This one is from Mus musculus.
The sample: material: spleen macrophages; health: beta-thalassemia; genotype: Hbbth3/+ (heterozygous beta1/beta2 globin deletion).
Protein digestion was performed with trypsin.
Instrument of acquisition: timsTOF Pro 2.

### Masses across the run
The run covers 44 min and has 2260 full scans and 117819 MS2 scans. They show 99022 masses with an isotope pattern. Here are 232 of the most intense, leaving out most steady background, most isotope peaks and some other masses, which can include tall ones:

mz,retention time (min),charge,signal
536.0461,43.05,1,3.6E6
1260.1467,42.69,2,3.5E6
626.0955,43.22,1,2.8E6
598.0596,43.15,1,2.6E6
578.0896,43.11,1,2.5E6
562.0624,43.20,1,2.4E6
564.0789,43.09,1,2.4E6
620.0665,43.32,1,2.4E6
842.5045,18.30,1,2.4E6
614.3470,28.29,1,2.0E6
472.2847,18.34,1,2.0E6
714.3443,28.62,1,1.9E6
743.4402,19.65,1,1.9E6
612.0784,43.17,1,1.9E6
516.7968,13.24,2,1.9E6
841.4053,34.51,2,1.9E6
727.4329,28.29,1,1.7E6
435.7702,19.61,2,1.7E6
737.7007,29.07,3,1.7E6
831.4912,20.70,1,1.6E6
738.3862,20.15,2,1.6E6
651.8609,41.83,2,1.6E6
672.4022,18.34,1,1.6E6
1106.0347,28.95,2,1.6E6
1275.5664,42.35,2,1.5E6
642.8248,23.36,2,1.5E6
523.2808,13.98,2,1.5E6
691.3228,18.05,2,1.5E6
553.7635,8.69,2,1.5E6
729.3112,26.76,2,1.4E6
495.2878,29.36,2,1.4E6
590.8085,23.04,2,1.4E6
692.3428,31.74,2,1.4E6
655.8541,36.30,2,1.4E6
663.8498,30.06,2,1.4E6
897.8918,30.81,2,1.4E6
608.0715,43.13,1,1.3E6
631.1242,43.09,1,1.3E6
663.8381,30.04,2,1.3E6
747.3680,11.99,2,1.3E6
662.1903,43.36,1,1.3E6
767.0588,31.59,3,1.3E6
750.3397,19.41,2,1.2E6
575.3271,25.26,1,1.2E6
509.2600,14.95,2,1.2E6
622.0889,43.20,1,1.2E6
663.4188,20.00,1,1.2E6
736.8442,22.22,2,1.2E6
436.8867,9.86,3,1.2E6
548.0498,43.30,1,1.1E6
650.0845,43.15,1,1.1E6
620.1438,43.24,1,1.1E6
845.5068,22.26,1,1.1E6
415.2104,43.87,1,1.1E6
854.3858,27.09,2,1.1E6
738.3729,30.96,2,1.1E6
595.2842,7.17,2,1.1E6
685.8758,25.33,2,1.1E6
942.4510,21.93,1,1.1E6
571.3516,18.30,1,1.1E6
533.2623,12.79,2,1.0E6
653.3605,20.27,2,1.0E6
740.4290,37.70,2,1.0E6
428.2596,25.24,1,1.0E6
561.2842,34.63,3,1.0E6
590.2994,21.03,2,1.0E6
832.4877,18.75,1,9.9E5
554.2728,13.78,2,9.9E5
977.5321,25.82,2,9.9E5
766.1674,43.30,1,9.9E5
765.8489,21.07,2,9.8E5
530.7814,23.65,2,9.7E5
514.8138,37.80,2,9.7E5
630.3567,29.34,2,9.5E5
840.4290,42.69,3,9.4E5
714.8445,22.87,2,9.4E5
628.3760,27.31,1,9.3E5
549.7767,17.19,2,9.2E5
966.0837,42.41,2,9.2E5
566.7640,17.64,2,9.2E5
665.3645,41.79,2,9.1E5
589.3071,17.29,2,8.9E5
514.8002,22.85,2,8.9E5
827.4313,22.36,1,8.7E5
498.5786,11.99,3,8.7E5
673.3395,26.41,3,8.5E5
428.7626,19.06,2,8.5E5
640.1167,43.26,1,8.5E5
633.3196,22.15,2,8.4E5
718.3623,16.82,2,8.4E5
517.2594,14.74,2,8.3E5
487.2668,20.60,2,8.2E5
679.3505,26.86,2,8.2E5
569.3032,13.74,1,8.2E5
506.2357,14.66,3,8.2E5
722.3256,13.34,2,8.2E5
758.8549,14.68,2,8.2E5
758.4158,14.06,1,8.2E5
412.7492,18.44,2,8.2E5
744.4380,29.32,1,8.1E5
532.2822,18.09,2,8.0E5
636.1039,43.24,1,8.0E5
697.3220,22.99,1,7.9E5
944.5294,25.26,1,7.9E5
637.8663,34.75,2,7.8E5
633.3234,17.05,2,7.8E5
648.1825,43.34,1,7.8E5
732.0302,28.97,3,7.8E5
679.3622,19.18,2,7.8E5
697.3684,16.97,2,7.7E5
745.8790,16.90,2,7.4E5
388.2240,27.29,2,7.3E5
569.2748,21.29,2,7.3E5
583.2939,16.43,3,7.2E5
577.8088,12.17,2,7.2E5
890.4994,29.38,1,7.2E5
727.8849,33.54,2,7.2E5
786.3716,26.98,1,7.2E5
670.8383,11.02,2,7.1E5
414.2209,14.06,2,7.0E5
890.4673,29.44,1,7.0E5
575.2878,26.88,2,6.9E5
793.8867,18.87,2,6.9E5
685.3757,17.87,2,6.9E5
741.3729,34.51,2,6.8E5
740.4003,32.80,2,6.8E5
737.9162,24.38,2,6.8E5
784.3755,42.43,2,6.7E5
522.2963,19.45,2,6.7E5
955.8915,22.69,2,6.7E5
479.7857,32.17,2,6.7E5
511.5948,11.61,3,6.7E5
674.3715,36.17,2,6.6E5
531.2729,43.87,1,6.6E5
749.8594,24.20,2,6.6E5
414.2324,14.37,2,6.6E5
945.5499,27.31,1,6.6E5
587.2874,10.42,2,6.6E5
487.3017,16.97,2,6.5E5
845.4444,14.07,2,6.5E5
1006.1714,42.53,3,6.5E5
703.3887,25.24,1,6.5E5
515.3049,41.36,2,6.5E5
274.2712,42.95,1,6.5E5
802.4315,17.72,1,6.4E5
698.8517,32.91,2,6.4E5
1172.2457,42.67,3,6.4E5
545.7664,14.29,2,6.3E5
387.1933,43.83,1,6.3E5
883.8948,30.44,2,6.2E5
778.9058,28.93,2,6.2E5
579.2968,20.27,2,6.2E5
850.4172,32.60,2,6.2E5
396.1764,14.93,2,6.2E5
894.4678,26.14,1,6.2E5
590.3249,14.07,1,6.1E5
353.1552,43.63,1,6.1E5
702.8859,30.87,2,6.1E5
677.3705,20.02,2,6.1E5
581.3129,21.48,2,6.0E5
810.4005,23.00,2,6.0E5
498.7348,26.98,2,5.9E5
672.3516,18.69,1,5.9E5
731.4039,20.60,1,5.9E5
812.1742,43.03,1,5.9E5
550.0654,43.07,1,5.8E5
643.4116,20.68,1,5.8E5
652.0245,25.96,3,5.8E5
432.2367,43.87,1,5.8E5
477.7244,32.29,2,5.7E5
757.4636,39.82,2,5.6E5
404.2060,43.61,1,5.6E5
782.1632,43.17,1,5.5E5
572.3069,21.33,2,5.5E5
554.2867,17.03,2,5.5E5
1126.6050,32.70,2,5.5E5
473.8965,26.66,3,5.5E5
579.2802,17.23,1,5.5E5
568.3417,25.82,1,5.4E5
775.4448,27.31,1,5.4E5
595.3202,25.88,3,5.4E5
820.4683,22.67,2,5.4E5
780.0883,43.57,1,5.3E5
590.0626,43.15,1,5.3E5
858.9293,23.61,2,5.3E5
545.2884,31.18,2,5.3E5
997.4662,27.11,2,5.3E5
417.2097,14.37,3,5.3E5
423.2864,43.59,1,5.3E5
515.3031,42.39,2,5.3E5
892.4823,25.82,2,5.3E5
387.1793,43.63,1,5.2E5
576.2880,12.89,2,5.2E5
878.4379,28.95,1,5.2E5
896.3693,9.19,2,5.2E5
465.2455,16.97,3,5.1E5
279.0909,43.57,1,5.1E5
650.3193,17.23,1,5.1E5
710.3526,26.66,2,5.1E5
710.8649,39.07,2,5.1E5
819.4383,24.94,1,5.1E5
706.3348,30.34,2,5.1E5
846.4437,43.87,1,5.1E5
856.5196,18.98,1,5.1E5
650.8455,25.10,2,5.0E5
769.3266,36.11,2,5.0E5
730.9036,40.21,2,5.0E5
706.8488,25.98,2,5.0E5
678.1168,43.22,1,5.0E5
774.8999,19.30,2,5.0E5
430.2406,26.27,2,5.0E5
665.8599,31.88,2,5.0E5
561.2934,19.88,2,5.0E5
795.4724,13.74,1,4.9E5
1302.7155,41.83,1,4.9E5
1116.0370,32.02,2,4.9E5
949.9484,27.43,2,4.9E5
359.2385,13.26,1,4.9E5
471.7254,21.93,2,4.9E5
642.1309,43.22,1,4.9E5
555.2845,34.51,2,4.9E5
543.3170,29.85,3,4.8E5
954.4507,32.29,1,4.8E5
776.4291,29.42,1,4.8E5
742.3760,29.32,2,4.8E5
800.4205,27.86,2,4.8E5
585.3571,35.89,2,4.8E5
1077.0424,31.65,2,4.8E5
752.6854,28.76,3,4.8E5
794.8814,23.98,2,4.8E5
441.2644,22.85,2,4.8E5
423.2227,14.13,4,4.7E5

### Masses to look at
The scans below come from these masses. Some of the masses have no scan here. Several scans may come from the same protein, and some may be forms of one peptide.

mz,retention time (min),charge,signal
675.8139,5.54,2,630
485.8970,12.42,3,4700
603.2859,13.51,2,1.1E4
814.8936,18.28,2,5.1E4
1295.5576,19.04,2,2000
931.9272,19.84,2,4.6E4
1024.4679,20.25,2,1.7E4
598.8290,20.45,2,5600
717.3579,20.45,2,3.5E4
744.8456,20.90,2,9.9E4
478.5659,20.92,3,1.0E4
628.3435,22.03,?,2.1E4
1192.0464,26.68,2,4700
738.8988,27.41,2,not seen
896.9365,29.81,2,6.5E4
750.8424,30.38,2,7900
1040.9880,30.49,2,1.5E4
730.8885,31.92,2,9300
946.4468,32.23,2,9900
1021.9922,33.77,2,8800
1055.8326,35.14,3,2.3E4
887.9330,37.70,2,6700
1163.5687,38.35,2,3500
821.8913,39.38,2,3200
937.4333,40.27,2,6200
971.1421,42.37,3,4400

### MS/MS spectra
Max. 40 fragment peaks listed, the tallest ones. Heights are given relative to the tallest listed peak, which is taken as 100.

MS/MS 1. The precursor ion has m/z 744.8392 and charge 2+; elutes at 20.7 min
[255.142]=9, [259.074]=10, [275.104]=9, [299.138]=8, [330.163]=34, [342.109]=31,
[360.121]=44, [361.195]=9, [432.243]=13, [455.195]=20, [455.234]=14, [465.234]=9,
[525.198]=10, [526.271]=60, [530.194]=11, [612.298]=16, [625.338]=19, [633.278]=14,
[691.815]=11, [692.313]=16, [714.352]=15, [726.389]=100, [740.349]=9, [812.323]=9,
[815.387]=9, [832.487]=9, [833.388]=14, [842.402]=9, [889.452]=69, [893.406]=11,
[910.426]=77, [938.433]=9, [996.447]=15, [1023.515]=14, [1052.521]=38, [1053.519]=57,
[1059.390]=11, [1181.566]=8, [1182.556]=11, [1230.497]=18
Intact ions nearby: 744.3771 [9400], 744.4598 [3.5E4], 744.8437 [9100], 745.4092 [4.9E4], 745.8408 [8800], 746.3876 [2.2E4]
Identified fragments: [(330.163, "b3"), (633.278, "y5"), (692.313, "y11-H2O²⁺"), (815.387, "y7-H2O"), (833.388, "y7"), (996.447, "y8")]
Leading candidate: SLEYYTVAC[+57.0215]NP[+15.9949]R, probability 0.35
From: Eosinophil cationic protein 2 (Ear2, P97425), if the peptide is right

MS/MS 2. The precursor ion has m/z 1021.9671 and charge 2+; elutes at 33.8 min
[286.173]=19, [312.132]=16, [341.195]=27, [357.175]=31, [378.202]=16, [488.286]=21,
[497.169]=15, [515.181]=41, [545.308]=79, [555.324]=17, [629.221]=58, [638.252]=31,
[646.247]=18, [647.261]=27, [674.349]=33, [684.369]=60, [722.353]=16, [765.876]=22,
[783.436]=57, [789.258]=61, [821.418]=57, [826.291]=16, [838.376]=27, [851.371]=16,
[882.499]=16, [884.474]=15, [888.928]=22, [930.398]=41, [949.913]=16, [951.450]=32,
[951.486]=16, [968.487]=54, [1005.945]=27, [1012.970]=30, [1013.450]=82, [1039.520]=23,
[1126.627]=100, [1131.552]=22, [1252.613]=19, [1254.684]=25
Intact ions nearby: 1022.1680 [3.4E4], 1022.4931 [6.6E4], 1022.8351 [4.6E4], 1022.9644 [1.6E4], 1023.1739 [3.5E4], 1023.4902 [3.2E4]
Identified fragments: [(341.195, "y3"), (357.175, "internal-LEN"), (497.169, "b4-H2O"), (515.181, "b4"), (555.324, "y5"), (629.221, "b5"), (684.369, "y6"), (783.436, "y7"), (789.258, "b6"), (882.499, "y8"), (1012.970, "precursor-H2O²⁺"), (1013.450, "precursor-NH3²⁺"), (1126.627, "y10"), (1254.684, "y11")]
Leading candidate: C[+39.9949]ELENC[+57.0215]QPFVVETLHGK, probability 0.70
From: Amidophosphoribosyltransferase (Ppat, Q8CIH9), if the peptide is right

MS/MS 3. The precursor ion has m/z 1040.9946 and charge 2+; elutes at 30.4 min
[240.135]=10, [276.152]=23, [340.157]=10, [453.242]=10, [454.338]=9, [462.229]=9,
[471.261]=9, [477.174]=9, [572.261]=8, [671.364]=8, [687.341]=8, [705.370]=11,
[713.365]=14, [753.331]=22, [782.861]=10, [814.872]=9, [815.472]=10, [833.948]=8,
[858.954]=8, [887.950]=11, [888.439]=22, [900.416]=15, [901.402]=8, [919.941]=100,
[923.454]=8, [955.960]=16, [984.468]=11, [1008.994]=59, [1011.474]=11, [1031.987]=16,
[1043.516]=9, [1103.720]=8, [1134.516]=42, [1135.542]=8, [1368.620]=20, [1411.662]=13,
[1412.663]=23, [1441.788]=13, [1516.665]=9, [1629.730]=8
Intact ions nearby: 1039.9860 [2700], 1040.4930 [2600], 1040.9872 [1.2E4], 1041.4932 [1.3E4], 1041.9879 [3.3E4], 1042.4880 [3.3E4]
Identified fragments: [(276.152, "y2"), (340.157, "b4"), (453.242, "b5"), (462.229, "y4"), (471.261, "internal-PIIM[+15.9949]"), (572.261, "y5-H2O"), (713.365, "b7"), (753.331, "y6"), (814.872, "y13²⁺"), (900.416, "y7"), (919.941, "y15²⁺"), (1008.994, "precursor-CH4SO²⁺"), (1031.987, "precursor-H2O²⁺"), (1134.516, "y9"), (1368.620, "y11")]
Leading candidate: NGAPIIM[+15.9949]SFPHFYQADEK, probability 0.99
From: Lysosome membrane protein 2 (Scarb2, O35114)

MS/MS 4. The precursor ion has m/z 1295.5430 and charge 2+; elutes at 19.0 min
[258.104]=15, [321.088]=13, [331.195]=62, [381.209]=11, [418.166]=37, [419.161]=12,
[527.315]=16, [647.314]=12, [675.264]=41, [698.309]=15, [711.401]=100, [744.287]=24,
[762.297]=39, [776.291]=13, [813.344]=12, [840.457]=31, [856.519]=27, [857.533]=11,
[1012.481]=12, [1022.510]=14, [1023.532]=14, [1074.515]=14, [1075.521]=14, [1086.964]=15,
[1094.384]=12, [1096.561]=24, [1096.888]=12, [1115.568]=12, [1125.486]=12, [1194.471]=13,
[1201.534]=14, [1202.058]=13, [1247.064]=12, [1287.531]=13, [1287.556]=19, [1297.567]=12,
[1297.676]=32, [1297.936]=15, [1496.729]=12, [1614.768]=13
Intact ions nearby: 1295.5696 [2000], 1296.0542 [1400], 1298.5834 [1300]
Identified fragments: [(331.195, "y3"), (418.166, "b3"), (527.315, "y5"), (675.264, "b5"), (711.401, "y7"), (744.287, "b6-H2O"), (762.297, "b6"), (840.457, "y8"), (1022.510, "y10-NH3"), (1086.964, "y21²⁺"), (1094.384, "b9"), (1096.561, "y11"), (1496.729, "y15")]
Leading candidate: [+42.0106]-M[+15.9949]EVQESGC[+57.0215]DPSESGAQEPSPVPSK, probability 0.90
From: Replication factor C subunit 2 (Rfc2, Q9WUK4)

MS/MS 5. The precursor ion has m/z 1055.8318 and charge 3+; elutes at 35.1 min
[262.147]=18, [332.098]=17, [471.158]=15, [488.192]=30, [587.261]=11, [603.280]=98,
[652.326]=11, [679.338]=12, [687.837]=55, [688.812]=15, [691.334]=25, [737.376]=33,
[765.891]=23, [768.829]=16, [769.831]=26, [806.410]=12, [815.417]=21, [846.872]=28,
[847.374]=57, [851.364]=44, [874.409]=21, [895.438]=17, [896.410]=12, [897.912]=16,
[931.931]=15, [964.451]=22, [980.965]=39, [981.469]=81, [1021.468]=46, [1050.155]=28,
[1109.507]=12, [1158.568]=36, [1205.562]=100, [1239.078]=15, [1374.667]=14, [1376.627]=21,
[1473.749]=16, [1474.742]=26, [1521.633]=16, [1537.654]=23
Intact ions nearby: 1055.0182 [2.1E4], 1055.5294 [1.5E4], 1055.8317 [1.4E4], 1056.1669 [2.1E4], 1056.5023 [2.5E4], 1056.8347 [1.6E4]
Identified fragments: [(262.147, "y2"), (332.098, "internal-C[+57.0215]GN"), (603.280, "y11²⁺"), (652.326, "b12²⁺"), (679.338, "b13-NH3²⁺"), (687.837, "b13²⁺"), (688.812, "y13²⁺"), (691.334, "y6"), (737.376, "b14²⁺"), (765.891, "b15²⁺"), (768.829, "y14²⁺"), (806.410, "b16-H2O²⁺"), (815.417, "b16²⁺"), (846.872, "y16²⁺"), (847.374, "y16²⁺+i"), (851.364, "y7"), (895.438, "b17²⁺"), (896.410, "y17²⁺"), (931.931, "y18²⁺"), (964.451, "y8"), (980.965, "b19²⁺"), (981.469, "b19²⁺+i"), (1021.468, "y9"), (1050.155, "precursor-NH3³⁺"), (1205.562, "y11"), (1374.667, "b13"), (1376.627, "y13"), (1473.749, "b14"), (1474.742, "b14+i")]
Leading candidate: GLNTFLHTSFANAVGVC[+57.0215]GNPSGLC[+57.0215]SDNISR, probability 0.90
From: Eosinophil cationic protein 2 (Ear2, P97425) (or a close relative)

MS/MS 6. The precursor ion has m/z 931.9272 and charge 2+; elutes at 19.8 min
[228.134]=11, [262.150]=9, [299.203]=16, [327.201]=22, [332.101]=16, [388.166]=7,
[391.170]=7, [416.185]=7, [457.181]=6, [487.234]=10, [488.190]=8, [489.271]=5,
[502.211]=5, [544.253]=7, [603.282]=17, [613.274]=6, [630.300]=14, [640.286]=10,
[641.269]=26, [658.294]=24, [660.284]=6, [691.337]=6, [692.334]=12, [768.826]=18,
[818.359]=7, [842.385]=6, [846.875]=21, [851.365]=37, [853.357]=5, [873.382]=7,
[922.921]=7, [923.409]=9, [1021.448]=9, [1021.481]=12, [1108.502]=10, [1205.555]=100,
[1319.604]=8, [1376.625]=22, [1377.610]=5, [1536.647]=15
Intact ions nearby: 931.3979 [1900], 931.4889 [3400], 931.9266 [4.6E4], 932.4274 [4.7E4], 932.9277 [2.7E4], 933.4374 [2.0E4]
Against scan 5, the neutral mass is about 1302.63 Da lighter. Recurring here: that scan's y6, y7, y9, y11, y11²⁺, y13, y14²⁺ and y16²⁺.
Identified fragments: [(228.134, "b3"), (262.150, "y2"), (327.201, "b4"), (332.101, "internal-C[+57.0215]GN"), (487.234, "b5"), (489.271, "y4"), (544.253, "b6"), (603.282, "y11²⁺"), (630.300, "a7"), (640.286, "b7-H2O"), (641.269, "b7-NH3"), (658.294, "b7"), (691.337, "y6"), (768.826, "y14²⁺"), (818.359, "y15²⁺"), (842.385, "b9"), (846.875, "y16²⁺"), (851.365, "y7"), (922.921, "precursor-H2O²⁺"), (923.409, "precursor-NH3²⁺"), (1021.481, "y9"), (1108.502, "y10"), (1205.555, "y11"), (1319.604, "y12"), (1376.625, "y13"), (1536.647, "y14")]
Leading candidate: AVGVC[+57.0215]GNPSGLC[+57.0215]SDNISR, probability 0.99
From: Eosinophil cationic protein 2 (Ear2, P97425) (or a close relative)

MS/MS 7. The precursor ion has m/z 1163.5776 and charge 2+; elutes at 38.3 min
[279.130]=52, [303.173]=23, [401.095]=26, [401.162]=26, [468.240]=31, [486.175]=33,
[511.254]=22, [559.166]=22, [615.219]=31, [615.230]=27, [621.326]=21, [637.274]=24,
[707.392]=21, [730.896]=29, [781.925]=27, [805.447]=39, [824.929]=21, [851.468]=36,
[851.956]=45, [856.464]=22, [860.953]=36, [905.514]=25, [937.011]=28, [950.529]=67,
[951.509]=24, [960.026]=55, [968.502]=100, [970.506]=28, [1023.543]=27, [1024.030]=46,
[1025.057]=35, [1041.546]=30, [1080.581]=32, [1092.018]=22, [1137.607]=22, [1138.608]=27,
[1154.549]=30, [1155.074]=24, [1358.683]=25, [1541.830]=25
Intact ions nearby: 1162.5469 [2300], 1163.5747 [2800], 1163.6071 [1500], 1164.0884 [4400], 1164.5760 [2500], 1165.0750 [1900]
Identified fragments: [(401.095, "b3"), (468.240, "y4"), (615.230, "b5"), (856.464, "y16²⁺"), (1023.543, "y9-H2O"), (1041.546, "y9"), (1154.549, "precursor-H2O²⁺"), (1155.074, "precursor-NH3²⁺"), (1541.830, "y14")]
Leading candidate: C[+39.9949]PC[+57.0215]LTGLDVTGKPVYTLTYGK, probability 0.40
From: Disco-interacting protein 2 homolog B (Dip2b, Q3UH60), if the peptide is right

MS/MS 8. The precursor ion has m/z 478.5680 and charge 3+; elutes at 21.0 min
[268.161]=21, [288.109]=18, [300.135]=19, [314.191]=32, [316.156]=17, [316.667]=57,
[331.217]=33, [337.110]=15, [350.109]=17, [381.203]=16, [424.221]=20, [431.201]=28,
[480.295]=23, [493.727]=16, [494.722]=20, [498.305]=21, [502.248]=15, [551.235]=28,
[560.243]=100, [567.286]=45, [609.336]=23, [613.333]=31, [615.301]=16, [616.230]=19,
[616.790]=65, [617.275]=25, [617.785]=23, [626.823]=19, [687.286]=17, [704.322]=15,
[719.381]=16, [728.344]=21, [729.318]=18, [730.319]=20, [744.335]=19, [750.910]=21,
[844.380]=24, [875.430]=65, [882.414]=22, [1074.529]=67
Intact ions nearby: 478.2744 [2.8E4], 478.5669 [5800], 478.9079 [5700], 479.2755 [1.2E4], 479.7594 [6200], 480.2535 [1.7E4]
Identified fragments: [(424.221, "y11³⁺"), (480.295, "y4-H2O"), (498.305, "y4"), (502.248, "y8²⁺"), (613.333, "y5"), (626.823, "y11-H2O²⁺"), (875.430, "y7"), (1074.529, "y9")]
Leading candidate: YPVAQFDDHTLK, probability 0.99
From: Plasma protease C1 inhibitor (Serping1, P97290)

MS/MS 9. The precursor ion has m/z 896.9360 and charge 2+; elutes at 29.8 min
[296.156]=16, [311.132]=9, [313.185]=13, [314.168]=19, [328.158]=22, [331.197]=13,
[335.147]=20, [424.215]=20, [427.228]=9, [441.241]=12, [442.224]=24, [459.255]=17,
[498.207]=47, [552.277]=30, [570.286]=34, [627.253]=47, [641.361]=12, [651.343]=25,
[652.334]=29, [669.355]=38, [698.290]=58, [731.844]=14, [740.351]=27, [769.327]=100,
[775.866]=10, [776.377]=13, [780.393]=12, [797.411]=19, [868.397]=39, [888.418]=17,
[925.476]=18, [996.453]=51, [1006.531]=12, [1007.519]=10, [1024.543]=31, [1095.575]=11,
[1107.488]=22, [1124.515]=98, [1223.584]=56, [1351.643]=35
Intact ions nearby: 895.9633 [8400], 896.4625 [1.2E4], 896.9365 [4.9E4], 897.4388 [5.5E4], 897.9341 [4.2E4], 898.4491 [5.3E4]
Identified fragments: [(296.156, "b3-H2O"), (313.185, "internal-LAQ"), (314.168, "b3"), (328.158, "internal-AQQ"), (335.147, "y2"), (424.215, "b4-H2O"), (427.228, "internal-AQQV"), (441.241, "internal-LAQQ"), (442.224, "b4"), (498.207, "y3"), (552.277, "b5-H2O"), (570.286, "b5"), (627.253, "y4"), (641.361, "a6"), (651.343, "b6-H2O"), (652.334, "b6-NH3"), (669.355, "b6"), (698.290, "y5"), (731.844, "y12-NH3²⁺"), (740.351, "y12²⁺"), (769.327, "y6"), (775.866, "y13²⁺"), (780.393, "b7-NH3"), (797.411, "b7"), (868.397, "y7"), (888.418, "precursor-NH3²⁺"), (925.476, "b8"), (996.453, "y8"), (1006.531, "b9-H2O"), (1007.519, "b9-NH3"), (1024.543, "b9"), (1095.575, "b10"), (1107.488, "y9-NH3"), (1124.515, "y9"), (1223.584, "y10"), (1351.643, "y11")]
Leading candidate: ELAQQVQQVAAEYC[+57.0215]R, probability 0.99
From: Probable ATP-dependent RNA helicase DDX5 (Ddx5, Q61656)

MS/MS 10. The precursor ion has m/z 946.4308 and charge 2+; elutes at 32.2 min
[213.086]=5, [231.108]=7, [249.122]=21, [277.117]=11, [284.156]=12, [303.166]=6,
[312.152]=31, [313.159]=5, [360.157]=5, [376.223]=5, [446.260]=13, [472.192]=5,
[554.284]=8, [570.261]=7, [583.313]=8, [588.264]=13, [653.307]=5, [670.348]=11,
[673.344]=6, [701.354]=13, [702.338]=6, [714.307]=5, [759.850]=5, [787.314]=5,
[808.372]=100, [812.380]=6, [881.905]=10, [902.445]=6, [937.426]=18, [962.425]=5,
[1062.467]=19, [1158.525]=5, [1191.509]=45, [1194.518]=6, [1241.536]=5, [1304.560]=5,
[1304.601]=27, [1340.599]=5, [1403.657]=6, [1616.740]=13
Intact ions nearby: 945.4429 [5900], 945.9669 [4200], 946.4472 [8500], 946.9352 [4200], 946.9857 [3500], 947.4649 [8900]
Identified fragments: [(213.086, "internal-PD"), (249.122, "a2"), (277.117, "b2"), (312.152, "internal-PDV"), (360.157, "internal-FPD"), (446.260, "y4"), (554.284, "internal-PDVLE"), (570.261, "b5-H2O"), (583.313, "y5"), (588.264, "b5"), (670.348, "y6"), (701.354, "b6"), (702.338, "y12²⁺"), (714.307, "internal-PDVLEC[+57.0215]"), (759.850, "y13²⁺"), (808.372, "y14²⁺"), (812.380, "b7-H2O"), (881.905, "y15²⁺"), (902.445, "y8"), (937.426, "precursor-H2O²⁺"), (1062.467, "y9"), (1191.509, "y10"), (1304.601, "y11"), (1403.657, "y12")]
Leading candidate: EFPDVLEC[+57.0215]TMSHAVEK, probability 0.99
From: Glutamate--cysteine ligase regulatory subunit (Gclm, O09172)

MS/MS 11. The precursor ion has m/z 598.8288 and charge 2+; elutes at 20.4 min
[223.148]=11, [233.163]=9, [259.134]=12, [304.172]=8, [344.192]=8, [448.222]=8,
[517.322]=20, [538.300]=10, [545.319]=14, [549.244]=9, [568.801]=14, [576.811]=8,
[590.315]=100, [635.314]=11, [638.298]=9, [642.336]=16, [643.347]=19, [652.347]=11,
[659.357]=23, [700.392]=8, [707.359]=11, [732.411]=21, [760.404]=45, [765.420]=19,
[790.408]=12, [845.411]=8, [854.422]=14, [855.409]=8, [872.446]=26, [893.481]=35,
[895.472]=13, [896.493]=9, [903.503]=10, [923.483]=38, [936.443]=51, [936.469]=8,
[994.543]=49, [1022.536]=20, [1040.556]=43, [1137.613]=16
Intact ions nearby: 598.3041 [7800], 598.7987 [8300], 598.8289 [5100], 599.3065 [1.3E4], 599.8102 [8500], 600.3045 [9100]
Identified fragments: [(304.172, "b2"), (517.322, "a4"), (538.300, "y4"), (545.319, "b4"), (590.315, "precursor-NH3²⁺"), (635.314, "y5-NH3"), (642.336, "b5-NH3"), (652.347, "y5"), (659.357, "b5"), (732.411, "a6"), (760.404, "b6"), (765.420, "y6"), (893.481, "y7"), (895.472, "a7"), (923.483, "b7"), (994.543, "a8"), (1022.536, "b8"), (1040.556, "y8")]
Leading candidate: RFQINTYVR, probability 0.99
From: Lysosome membrane protein 2 (Scarb2, O35114)

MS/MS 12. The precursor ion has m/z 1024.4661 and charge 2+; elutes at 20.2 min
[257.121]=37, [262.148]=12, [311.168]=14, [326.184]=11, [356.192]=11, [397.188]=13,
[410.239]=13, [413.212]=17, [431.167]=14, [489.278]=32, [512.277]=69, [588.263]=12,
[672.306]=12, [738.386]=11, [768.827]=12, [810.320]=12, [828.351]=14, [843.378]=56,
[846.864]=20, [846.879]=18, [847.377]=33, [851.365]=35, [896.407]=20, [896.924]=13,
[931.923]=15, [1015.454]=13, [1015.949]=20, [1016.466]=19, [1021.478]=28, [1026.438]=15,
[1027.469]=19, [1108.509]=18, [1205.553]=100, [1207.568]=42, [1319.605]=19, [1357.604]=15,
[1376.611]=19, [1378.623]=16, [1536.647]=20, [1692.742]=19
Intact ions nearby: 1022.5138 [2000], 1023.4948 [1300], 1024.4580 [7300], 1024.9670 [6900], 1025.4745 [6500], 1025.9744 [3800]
Against scan 6, this peptide measures about 185.08 Da heavier. Shared peaks include scan 6's y9, y10, y11, y12, y13, y14, y14²⁺ and y16²⁺. Moved by the same mass: that scan's b3 to 413.212 (b5 here), b4 to 512.277 (b6 here), b5 to 672.306 (b7 here), b7 to 843.378 (b9 here), b9 to 1027.469 (b11 here).
Identified fragments: [(257.121, "b3"), (262.148, "y2"), (356.192, "b4"), (413.212, "b5"), (431.167, "internal-VC[+57.0215]GN"), (489.278, "y4"), (512.277, "b6"), (672.306, "b7"), (768.827, "y14²⁺"), (843.378, "b9"), (846.879, "y16²⁺"), (847.377, "y16²⁺+i"), (851.365, "y7"), (896.407, "y17²⁺"), (931.923, "y18²⁺"), (1015.454, "precursor-H2O²⁺"), (1015.949, "precursor-NH3²⁺"), (1021.478, "y9"), (1027.469, "b11"), (1108.509, "y10"), (1205.553, "y11"), (1319.605, "y12"), (1357.604, "b14"), (1376.611, "y13"), (1536.647, "y14"), (1692.742, "y16")]
Leading candidate: ANAVGVC[+57.0215]GNPSGLC[+57.0215]SDNISR, probability 0.99
From: Eosinophil cationic protein 2 (Ear2, P97425) (or a close relative)

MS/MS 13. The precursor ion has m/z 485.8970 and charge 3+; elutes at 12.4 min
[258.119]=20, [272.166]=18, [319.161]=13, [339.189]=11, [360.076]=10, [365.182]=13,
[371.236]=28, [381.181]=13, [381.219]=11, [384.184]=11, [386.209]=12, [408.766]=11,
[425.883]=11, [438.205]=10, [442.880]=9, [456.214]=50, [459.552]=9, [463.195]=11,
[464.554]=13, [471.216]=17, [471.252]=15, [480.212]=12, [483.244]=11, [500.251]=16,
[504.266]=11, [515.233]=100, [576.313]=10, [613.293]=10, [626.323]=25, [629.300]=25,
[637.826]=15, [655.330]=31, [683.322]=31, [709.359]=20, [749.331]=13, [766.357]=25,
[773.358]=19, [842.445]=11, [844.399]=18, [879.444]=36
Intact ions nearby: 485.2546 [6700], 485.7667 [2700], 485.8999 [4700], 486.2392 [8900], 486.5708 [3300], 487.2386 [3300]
Identified fragments: [(258.119, "b4²⁺"), (319.161, "y3"), (438.205, "y4-H2O"), (456.214, "y4"), (480.212, "precursor-NH3³⁺"), (515.233, "b4"), (626.323, "y6"), (655.330, "a6"), (683.322, "b6"), (709.359, "y7-CH4SO"), (766.357, "b7-CH4SO"), (773.358, "y7"), (844.399, "y8")]
Leading candidate: RDGWPAM[+15.9949]GIHGDK, probability 0.99
From: Probable ATP-dependent RNA helicase DDX5 (Ddx5, Q61656)

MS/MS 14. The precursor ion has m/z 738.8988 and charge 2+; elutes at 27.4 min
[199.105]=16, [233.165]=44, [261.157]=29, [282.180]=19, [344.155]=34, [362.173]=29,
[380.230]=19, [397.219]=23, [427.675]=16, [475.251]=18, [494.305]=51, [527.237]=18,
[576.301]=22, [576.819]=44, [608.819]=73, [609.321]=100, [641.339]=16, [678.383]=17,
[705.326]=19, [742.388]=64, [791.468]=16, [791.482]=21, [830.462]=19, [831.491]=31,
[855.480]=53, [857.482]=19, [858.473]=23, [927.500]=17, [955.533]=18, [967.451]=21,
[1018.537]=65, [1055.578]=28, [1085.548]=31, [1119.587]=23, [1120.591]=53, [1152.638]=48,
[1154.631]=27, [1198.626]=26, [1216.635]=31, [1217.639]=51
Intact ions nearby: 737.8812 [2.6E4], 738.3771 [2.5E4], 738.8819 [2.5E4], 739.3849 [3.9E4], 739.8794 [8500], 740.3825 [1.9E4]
Identified fragments: [(233.165, "a2"), (261.157, "b2"), (362.173, "internal-LTM[+15.9949]"), (380.230, "y3-NH3"), (475.251, "internal-LPTY"), (494.305, "y4"), (576.301, "internal-PTYLT"), (576.819, "y10-CH4SO²⁺"), (608.819, "y10²⁺"), (609.321, "y10²⁺+i"), (641.339, "y5"), (742.388, "y6"), (791.468, "y7-CH4SO"), (855.480, "y7"), (1018.537, "y8"), (1055.578, "y9-CH4SO"), (1119.587, "y9"), (1152.638, "y10-CH4SO"), (1198.626, "y10-H2O"), (1216.635, "y10")]
Leading candidate: FLPTYLTM[+15.9949]PHIK, probability 0.99
From: Plasma protease C1 inhibitor (Serping1, P97290)

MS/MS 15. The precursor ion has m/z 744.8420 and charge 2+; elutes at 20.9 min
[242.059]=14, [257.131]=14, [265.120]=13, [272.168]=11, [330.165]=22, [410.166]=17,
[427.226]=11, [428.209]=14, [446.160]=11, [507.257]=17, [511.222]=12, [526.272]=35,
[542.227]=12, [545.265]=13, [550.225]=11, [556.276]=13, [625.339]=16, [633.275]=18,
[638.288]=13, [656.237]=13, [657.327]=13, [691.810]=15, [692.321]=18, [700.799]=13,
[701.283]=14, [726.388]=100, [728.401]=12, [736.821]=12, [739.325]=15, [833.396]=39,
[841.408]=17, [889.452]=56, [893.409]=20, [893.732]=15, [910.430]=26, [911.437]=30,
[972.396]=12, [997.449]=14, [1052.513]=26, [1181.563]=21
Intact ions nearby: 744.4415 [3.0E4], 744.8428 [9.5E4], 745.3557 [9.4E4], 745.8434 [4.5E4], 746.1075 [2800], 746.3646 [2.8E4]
Identified fragments: [(330.165, "b3"), (633.275, "y5"), (638.288, "b5-H2O"), (692.321, "y11-H2O²⁺"), (739.325, "b6-H2O"), (833.396, "y7")]
Leading candidate: SLEYYTVAC[+57.0215]NP[+15.9949]R, probability 0.30
From: Eosinophil cationic protein 2 (Ear2, P97425), if the peptide is right

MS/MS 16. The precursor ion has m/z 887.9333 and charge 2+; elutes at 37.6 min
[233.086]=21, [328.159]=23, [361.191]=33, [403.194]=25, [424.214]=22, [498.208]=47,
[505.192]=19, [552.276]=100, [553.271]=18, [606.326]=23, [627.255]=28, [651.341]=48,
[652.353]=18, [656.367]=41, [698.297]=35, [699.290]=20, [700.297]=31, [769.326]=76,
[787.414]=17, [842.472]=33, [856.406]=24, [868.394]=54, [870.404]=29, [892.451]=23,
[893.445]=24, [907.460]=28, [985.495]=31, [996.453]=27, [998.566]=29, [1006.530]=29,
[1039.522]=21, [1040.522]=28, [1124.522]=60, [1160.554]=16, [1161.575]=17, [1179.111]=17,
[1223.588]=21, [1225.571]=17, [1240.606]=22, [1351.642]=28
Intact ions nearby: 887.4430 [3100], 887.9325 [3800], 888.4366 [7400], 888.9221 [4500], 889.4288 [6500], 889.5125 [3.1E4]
Compared with scan 9, this peptide measures about 18.01 Da lighter. Recurring here: scan 9's y4, y5, y6, y7, y8, y9, y10 and y11. Shifted by that mass: scan 9's b4 to 424.214, b5 to 552.276, b6 to 651.341, b8 to 907.460, b9 to 1006.530.
Identified fragments: [(328.159, "internal-AQQ"), (424.214, "b4"), (498.208, "y3"), (552.276, "b5"), (627.255, "y4"), (651.341, "b6"), (698.297, "y5"), (769.326, "y6"), (868.394, "y7"), (907.460, "b8"), (996.453, "y8"), (1006.530, "b9"), (1124.522, "y9"), (1223.588, "y10"), (1351.642, "y11")]
Leading candidate: [-18.0106]-ELAQQVQQVAAEYC[+57.0215]R, probability 0.75
From: Probable ATP-dependent RNA helicase DDX5 (Ddx5, Q61656), if the peptide is right

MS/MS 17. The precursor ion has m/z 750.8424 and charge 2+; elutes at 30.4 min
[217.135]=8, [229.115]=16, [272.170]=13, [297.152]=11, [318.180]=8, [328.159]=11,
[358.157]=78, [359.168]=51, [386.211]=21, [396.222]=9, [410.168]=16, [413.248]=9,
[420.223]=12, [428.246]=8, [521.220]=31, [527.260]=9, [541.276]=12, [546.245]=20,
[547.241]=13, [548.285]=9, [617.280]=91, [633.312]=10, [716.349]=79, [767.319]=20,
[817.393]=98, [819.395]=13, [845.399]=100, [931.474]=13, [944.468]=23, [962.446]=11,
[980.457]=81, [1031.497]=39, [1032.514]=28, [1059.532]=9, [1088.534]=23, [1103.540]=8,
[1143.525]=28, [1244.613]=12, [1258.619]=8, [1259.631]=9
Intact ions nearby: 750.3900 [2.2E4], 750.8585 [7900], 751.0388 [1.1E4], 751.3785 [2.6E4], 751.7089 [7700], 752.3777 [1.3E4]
Identified fragments: [(229.115, "b2"), (272.170, "y2"), (358.157, "b3"), (386.211, "y3"), (521.220, "b4"), (546.245, "y4"), (617.280, "y5"), (716.349, "y6"), (767.319, "b6-H2O"), (817.393, "y7"), (962.446, "y8-H2O"), (980.457, "y8"), (1143.525, "y9")]
Leading candidate: [+27.9949]-SLEYYTVAC[+57.0215]NPR, probability 0.90
From: Eosinophil cationic protein 2 (Ear2, P97425)

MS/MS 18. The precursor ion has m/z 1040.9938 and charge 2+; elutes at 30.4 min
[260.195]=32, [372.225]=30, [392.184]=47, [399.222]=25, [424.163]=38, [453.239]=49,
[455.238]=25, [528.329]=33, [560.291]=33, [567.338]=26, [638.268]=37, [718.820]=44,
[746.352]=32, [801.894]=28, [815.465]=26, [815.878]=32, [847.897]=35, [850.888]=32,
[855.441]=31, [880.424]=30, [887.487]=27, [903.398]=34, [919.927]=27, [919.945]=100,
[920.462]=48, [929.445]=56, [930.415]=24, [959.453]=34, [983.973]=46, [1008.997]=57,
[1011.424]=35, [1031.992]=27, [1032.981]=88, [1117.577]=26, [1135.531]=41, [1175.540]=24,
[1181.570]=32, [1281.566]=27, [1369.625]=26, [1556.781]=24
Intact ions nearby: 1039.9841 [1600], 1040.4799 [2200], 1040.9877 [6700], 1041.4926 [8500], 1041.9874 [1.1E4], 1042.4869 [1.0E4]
Identified fragments: [(453.239, "b5"), (746.352, "b13²⁺"), (903.398, "b16²⁺"), (919.945, "y15²⁺"), (929.445, "b9-H2O"), (930.415, "b9-NH3"), (983.973, "y17²⁺"), (1031.992, "precursor-H2O²⁺"), (1117.577, "b11-CH4SO"), (1181.570, "b11"), (1281.566, "y10")]
Leading candidate: NGAPIIM[+15.9949]SFPHFYQADEK, probability 0.90
From: Lysosome membrane protein 2 (Scarb2, O35114)

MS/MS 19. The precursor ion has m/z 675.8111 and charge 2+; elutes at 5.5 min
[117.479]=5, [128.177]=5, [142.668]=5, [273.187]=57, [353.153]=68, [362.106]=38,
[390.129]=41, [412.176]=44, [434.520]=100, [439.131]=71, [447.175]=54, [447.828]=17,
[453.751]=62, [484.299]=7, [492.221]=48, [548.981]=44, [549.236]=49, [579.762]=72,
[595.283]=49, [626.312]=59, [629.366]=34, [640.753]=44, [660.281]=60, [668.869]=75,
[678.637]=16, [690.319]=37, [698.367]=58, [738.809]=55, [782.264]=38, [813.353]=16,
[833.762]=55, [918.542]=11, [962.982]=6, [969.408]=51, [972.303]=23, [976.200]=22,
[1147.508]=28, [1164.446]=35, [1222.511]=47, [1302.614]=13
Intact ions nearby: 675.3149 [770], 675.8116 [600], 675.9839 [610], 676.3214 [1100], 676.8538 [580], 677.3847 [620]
Identified fragments: nothing assigned
Leading candidate: unassigned

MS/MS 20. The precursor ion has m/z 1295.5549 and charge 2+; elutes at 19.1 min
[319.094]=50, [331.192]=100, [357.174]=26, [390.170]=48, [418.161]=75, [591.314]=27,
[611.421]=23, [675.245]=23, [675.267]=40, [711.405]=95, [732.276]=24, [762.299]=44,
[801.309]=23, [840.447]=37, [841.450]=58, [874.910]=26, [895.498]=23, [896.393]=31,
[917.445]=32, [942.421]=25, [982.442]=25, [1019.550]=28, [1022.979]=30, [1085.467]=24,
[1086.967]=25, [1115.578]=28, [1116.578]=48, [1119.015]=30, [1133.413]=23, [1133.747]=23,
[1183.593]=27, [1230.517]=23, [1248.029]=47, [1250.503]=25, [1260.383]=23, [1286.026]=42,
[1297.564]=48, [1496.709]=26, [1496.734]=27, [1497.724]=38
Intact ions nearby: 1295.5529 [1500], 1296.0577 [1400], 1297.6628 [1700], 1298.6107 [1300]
Same precursor as scan 4 and at about the same time. The peaks in common include scan 4's b3, b5, b6, y3, y7, y8, y15 and y21²⁺.
Identified fragments: [(319.094, "b2"), (331.192, "y3"), (390.170, "a3"), (418.161, "b3"), (675.267, "b5"), (711.405, "y7"), (762.299, "b6"), (801.309, "b7-H2O"), (840.447, "y8"), (1086.967, "y21²⁺"), (1183.593, "y12"), (1496.734, "y15")]
Leading candidate: [+42.0106]-M[+15.9949]EVQESGC[+57.0215]DPSESGAQEPSPVPSK, probability 0.90
From: Replication factor C subunit 2 (Rfc2, Q9WUK4)

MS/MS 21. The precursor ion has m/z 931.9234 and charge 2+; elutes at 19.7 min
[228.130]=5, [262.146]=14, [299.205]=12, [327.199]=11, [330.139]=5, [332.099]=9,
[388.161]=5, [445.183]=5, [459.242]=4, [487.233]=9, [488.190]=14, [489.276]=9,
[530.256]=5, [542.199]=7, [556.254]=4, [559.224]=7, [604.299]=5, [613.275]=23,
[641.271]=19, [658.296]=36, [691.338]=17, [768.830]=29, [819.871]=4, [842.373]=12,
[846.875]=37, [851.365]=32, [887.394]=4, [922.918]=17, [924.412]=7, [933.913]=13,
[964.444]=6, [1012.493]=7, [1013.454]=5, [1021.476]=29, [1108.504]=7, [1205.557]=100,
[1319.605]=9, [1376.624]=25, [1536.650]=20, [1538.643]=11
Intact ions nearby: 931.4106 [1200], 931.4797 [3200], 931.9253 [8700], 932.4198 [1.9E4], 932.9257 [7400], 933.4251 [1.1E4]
Same precursor as scan 6 and at about the same time. Recurring here: scan 6's y9, y10, y11, y12, y13, y14, y14²⁺ and y16²⁺.
Identified fragments: [(228.130, "b3"), (262.146, "y2"), (299.205, "a4"), (327.199, "b4"), (487.233, "b5"), (489.276, "y4"), (604.299, "y5"), (641.271, "b7-NH3"), (658.296, "b7"), (691.338, "y6"), (768.830, "y14²⁺"), (842.373, "b9"), (846.875, "y16²⁺"), (851.365, "y7"), (887.394, "y17-H2O²⁺"), (922.918, "precursor-H2O²⁺"), (964.444, "y8"), (1012.493, "b11"), (1021.476, "y9"), (1108.504, "y10"), (1205.557, "y11"), (1319.605, "y12"), (1376.624, "y13"), (1536.650, "y14")]
Leading candidate: AVGVC[+57.0215]GNPSGLC[+57.0215]SDNISR, probability 0.99
From: Eosinophil cationic protein 2 (Ear2, P97425) (or a close relative)

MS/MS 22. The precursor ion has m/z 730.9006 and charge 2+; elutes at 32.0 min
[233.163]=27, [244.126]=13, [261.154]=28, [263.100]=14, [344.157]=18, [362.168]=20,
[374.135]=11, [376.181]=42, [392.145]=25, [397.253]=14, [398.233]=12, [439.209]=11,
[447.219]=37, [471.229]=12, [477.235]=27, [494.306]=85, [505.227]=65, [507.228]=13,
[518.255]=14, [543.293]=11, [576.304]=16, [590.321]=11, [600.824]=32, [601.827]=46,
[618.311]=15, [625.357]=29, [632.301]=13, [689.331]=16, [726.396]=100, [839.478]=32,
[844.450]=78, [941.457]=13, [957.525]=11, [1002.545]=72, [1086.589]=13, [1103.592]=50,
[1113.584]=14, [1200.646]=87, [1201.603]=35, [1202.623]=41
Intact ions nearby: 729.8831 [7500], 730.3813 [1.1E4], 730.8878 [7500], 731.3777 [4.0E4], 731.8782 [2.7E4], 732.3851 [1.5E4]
Relative to scan 14, this peptide measures about 16.00 Da lighter. Shared peaks include that scan's y4. Moved by the same mass: scan 14's y5 to 625.357, y6 to 726.396, y7 to 839.478, y8 to 1002.545, y9 to 1103.592.
Identified fragments: [(233.163, "a2"), (344.157, "internal-PTY-H2O"), (362.168, "internal-PTY"), (397.253, "y3"), (494.306, "y4"), (543.293, "y9-H2O²⁺"), (576.304, "internal-PTYLT"), (600.824, "y10²⁺"), (625.357, "y5"), (726.396, "y6"), (839.478, "y7"), (1002.545, "y8"), (1103.592, "y9"), (1200.646, "y10"), (1201.603, "b10")]
Leading candidate: FLPTYLTMPHIK, probability 0.99
From: Plasma protease C1 inhibitor (Serping1, P97290)

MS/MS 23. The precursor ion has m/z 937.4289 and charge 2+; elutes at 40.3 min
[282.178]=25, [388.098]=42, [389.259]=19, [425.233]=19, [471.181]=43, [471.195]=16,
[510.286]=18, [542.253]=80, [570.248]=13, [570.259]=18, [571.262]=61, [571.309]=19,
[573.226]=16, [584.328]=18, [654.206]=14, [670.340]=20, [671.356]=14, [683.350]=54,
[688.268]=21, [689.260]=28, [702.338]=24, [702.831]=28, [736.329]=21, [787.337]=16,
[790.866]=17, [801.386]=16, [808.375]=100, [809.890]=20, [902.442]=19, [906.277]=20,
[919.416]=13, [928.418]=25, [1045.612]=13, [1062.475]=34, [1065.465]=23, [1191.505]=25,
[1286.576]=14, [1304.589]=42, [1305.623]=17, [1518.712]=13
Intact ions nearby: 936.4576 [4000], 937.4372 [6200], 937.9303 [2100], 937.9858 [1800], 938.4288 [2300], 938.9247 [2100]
Against scan 10, this peptide measures about 18.00 Da lighter. Shared peaks include that scan's y6, y8, y9, y10, y11, y12²⁺ and y14²⁺. Moved by the same mass: scan 10's b5 to 570.259, b6 to 683.350.
Identified fragments: [(471.181, "b4"), (570.259, "b5"), (670.340, "y6"), (683.350, "b6"), (702.338, "y12²⁺"), (801.386, "y7"), (808.375, "y14²⁺"), (902.442, "y8"), (928.418, "precursor-H2O²⁺"), (1062.475, "y9"), (1191.505, "y10"), (1286.576, "y11-H2O"), (1304.589, "y11"), (1518.712, "y13")]
Leading candidate: [-18.0106]-EFPDVLEC[+57.0215]TMSHAVEK, probability 0.75
From: Glutamate--cysteine ligase regulatory subunit (Gclm, O09172), if the peptide is right

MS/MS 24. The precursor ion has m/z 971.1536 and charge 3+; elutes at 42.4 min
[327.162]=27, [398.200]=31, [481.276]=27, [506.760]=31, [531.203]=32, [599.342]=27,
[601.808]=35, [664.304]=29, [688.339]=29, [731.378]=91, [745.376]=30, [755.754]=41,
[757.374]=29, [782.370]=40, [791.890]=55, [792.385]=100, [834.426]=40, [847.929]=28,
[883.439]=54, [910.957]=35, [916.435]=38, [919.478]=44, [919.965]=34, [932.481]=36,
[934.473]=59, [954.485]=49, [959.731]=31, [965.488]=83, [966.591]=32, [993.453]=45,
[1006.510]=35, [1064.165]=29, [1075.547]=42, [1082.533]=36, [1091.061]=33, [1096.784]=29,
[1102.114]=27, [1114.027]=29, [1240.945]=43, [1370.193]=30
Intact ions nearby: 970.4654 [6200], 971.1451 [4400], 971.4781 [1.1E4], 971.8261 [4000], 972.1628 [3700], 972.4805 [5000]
Identified fragments: [(731.378, "y6"), (847.929, "b17²⁺"), (883.439, "b18²⁺"), (954.485, "b20²⁺"), (965.488, "precursor-NH3³⁺"), (1075.547, "y10"), (1082.533, "b23-NH3²⁺"), (1091.061, "b23²⁺")]
Leading candidate: DYNPQSHIISGGLAGALAAAATTPLDVC[+57.0215]K, probability 0.60
From: Mitoferrin-1 (Slc25a37, Q920G8), if the peptide is right

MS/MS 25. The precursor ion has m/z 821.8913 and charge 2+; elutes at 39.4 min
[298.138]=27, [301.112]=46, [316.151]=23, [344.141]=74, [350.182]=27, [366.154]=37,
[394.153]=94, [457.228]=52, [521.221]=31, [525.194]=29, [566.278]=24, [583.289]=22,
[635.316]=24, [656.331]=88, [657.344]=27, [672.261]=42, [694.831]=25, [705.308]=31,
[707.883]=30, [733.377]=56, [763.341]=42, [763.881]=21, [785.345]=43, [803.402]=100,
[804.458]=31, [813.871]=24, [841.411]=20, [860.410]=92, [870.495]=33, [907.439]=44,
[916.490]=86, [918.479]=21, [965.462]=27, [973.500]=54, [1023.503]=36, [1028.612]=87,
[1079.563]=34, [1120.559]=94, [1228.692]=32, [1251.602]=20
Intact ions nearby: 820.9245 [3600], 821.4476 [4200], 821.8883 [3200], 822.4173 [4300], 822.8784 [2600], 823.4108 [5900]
Identified fragments: [(316.151, "a3"), (344.141, "b3"), (457.228, "b4"), (733.377, "b6"), (763.341, "y6"), (1023.503, "y8")]
Leading candidate: DEVLYLFP[+15.9949]SDLC[+57.0215]R, probability 0.35
From: Lysosome membrane protein 2 (Scarb2, O35114), if the peptide is right

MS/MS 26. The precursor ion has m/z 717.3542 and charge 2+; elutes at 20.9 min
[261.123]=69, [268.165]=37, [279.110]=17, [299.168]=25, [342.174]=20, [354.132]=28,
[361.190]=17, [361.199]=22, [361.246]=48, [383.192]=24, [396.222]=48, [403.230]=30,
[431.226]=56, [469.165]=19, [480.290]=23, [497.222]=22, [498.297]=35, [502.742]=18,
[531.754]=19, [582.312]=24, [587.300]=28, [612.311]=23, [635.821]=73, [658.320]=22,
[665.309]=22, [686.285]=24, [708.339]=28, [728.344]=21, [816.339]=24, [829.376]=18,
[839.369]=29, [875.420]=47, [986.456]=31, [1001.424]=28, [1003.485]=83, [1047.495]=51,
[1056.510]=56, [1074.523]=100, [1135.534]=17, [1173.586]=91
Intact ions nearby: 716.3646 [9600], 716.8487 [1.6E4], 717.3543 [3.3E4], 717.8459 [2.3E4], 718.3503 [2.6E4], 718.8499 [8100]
The same neutral mass as scan 8, at another charge and at about the same time. Recurring here: scan 8's y4, y7 and y9.
Identified fragments: [(261.123, "b2"), (268.165, "internal-PVA"), (361.246, "y3"), (396.222, "internal-PVAQ"), (403.230, "a4"), (431.226, "b4"), (469.165, "internal-DDHT"), (480.290, "y4-H2O"), (498.297, "y4"), (587.300, "y10²⁺"), (635.821, "y11²⁺"), (658.320, "internal-PVAQFD"), (708.339, "precursor-H2O²⁺"), (728.344, "y6"), (875.420, "y7"), (986.456, "y8-NH3"), (1003.485, "y8"), (1056.510, "y9-H2O"), (1074.523, "y9"), (1173.586, "y10")]
Leading candidate: YPVAQFDDHTLK, probability 0.99
From: Plasma protease C1 inhibitor (Serping1, P97290)

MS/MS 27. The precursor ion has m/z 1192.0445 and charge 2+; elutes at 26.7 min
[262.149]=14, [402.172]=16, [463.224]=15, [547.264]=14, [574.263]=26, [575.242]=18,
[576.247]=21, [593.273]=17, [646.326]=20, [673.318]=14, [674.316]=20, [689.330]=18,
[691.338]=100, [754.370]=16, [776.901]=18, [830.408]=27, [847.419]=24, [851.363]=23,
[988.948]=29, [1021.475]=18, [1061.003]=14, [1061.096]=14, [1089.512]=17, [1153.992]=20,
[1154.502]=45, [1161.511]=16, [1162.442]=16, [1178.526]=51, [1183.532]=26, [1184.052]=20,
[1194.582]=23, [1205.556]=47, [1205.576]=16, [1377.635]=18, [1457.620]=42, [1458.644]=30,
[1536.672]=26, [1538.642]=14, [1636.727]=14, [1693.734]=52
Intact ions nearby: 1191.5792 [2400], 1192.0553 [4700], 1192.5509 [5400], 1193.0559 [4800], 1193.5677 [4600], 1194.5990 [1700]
Compared with scan 12, the neutral mass is about 335.16 Da heavier. Shared peaks include that scan's y2, y7, y9, y11 and y14. Moved by the same mass: that scan's b4 to 691.338 (b7 here), b6 to 847.419 (b9 here), b9 to 1178.526 (b12 here).
Identified fragments: [(262.149, "y2"), (574.263, "b6-H2O"), (575.242, "b6-NH3"), (673.318, "b7-H2O"), (674.316, "b7-NH3"), (691.338, "b7"), (830.408, "b9-NH3"), (847.419, "b9"), (851.363, "y7"), (988.948, "y19²⁺"), (1021.475, "y9"), (1161.511, "b12-NH3"), (1178.526, "b12"), (1183.532, "precursor-NH3²⁺"), (1205.556, "y11"), (1536.672, "y14")]
Leading candidate: TSFANAVGVC[+57.0215]GNPSGLC[+57.0215]SDNISR, probability 0.90
From: Eosinophil cationic protein 2 (Ear2, P97425) (or a close relative)

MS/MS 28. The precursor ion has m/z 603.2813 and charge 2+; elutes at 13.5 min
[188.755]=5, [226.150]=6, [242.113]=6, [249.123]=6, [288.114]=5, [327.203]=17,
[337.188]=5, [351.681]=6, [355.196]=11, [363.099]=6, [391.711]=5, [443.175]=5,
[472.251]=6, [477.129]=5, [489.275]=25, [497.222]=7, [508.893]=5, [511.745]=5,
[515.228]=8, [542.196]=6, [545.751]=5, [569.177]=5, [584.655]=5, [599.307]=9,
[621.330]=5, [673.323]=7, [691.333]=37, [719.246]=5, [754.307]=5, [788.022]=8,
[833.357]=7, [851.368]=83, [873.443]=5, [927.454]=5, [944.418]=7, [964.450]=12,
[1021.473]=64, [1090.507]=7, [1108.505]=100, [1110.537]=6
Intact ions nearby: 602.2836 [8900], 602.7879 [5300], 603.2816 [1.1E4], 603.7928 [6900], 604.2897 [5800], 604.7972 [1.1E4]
Against scan 21, the neutral mass is about 657.28 Da lighter. Shared peaks include that scan's y4, y6, y7, y8, y9 and y10.
Identified fragments: [(242.113, "b3"), (327.203, "a4"), (337.188, "b4-H2O"), (355.196, "b4"), (363.099, "internal-C[+57.0215]SD"), (472.251, "y4-NH3"), (489.275, "y4"), (497.222, "b5-H2O"), (515.228, "b5"), (545.751, "y10-H2O²⁺"), (673.323, "y6-H2O"), (691.333, "y6"), (833.357, "y7-H2O"), (851.368, "y7"), (944.418, "b9"), (964.450, "y8"), (1021.473, "y9"), (1108.505, "y10")]
Leading candidate: PSGLC[+57.0215]SDNISR, probability 0.99
From: Eosinophil cationic protein 2 (Ear2, P97425) (or a close relative)

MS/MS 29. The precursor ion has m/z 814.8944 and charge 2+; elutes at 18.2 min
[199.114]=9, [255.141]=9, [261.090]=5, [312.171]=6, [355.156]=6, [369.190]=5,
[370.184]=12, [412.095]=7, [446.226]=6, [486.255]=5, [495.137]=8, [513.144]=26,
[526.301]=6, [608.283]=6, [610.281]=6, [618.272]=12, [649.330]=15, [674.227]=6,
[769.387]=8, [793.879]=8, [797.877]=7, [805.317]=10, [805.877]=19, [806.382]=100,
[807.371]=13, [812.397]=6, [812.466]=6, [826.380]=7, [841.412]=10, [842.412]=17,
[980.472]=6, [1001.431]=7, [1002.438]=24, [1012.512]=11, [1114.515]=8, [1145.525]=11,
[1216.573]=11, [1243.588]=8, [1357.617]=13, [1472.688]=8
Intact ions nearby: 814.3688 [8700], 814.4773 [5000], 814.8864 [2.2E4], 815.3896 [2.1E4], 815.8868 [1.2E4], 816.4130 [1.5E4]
Identified fragments: [(255.141, "y2-NH3"), (369.190, "y3-NH3"), (649.330, "b5"), (805.877, "precursor-H2O²⁺"), (806.382, "precursor-NH3²⁺"), (812.397, "b6"), (980.472, "y8"), (1012.512, "b8"), (1243.588, "b10"), (1357.617, "b11"), (1472.688, "y12")]
Leading candidate: RSLEYYTVAC[+57.0215]NPR, probability 0.99
From: Eosinophil cationic protein 2 (Ear2, P97425)

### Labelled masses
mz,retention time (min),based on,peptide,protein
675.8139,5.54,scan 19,not assigned,-
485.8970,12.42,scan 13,RDGWPAM[+15.9949]GIHGDK,Ddx5
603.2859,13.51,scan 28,PSGLC[+57.0215]SDNISR,Ear2 (or a close relative)
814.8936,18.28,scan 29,RSLEYYTVAC[+57.0215]NPR,Ear2
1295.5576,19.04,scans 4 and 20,[+42.0106]-M[+15.9949]EVQESGC[+57.0215]DPSESGAQEPSPVPSK,Rfc2
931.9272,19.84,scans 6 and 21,AVGVC[+57.0215]GNPSGLC[+57.0215]SDNISR,Ear2 (or a close relative)
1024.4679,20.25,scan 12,ANAVGVC[+57.0215]GNPSGLC[+57.0215]SDNISR,Ear2 (or a close relative)
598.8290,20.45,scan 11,RFQINTYVR,Scarb2
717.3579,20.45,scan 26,YPVAQFDDHTLK,Serping1
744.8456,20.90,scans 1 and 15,SLEYYTVAC[+57.0215]NP[+15.9949]R (only a guess),"Ear2, if the peptide is right"
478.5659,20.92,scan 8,YPVAQFDDHTLK,Serping1
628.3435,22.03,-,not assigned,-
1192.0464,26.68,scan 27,TSFANAVGVC[+57.0215]GNPSGLC[+57.0215]SDNISR,Ear2 (or a close relative)
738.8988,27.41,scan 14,FLPTYLTM[+15.9949]PHIK,Serping1
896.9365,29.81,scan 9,ELAQQVQQVAAEYC[+57.0215]R,Ddx5
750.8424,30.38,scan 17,[+27.9949]-SLEYYTVAC[+57.0215]NPR,Ear2
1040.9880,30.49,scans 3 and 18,NGAPIIM[+15.9949]SFPHFYQADEK,Scarb2
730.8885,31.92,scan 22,FLPTYLTMPHIK,Serping1
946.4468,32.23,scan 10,EFPDVLEC[+57.0215]TMSHAVEK,Gclm
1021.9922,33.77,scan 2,C[+39.9949]ELENC[+57.0215]QPFVVETLHGK (uncertain),"Ppat, if the peptide is right"
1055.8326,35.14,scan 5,GLNTFLHTSFANAVGVC[+57.0215]GNPSGLC[+57.0215]SDNISR,Ear2 (or a close relative)
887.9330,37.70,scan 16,[-18.0106]-ELAQQVQQVAAEYC[+57.0215]R (uncertain),"Ddx5, if the peptide is right"
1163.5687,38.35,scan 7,C[+39.9949]PC[+57.0215]LTGLDVTGKPVYTLTYGK (only a guess),"Dip2b, if the peptide is right"
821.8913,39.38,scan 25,DEVLYLFP[+15.9949]SDLC[+57.0215]R (only a guess),"Scarb2, if the peptide is right"
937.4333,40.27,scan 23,[-18.0106]-EFPDVLEC[+57.0215]TMSHAVEK (uncertain),"Gclm, if the peptide is right"
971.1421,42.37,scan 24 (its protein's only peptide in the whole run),DYNPQSHIISGGLAGALAAAATTPLDVC[+57.0215]K (uncertain),"Slc25a37, if the peptide is right (rests on one peptide)"

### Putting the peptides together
- Scans 3, 11 and 18: 2 peptides of Lysosome membrane protein 2 (Scarb2, O35114). These scans cover residues 331-348 and 382-390 of its 478 residues. Scan 25 may belong here too.
- Scans 5, 6, 12, 17, 21, 27, 28 and 29: 7 peptides of Eosinophil cationic protein 2 (Ear2, P97425). These scans cover residues 63-92 and 125-137 of its 156 residues. 5 of the peptides could also come from a close relative. Scans 1 and 15 may belong here too.
- Scans 8, 14, 22 and 26: 2 peptides of Plasma protease C1 inhibitor (Serping1, P97290). These scans cover residues 334-345 and 395-406 of its 504 residues.
- Scans 9 and 13: 2 peptides of Probable ATP-dependent RNA helicase DDX5 (Ddx5, Q61656). These scans cover residues 178-192 and 363-375 of its 614 residues. Scan 16 may belong here too.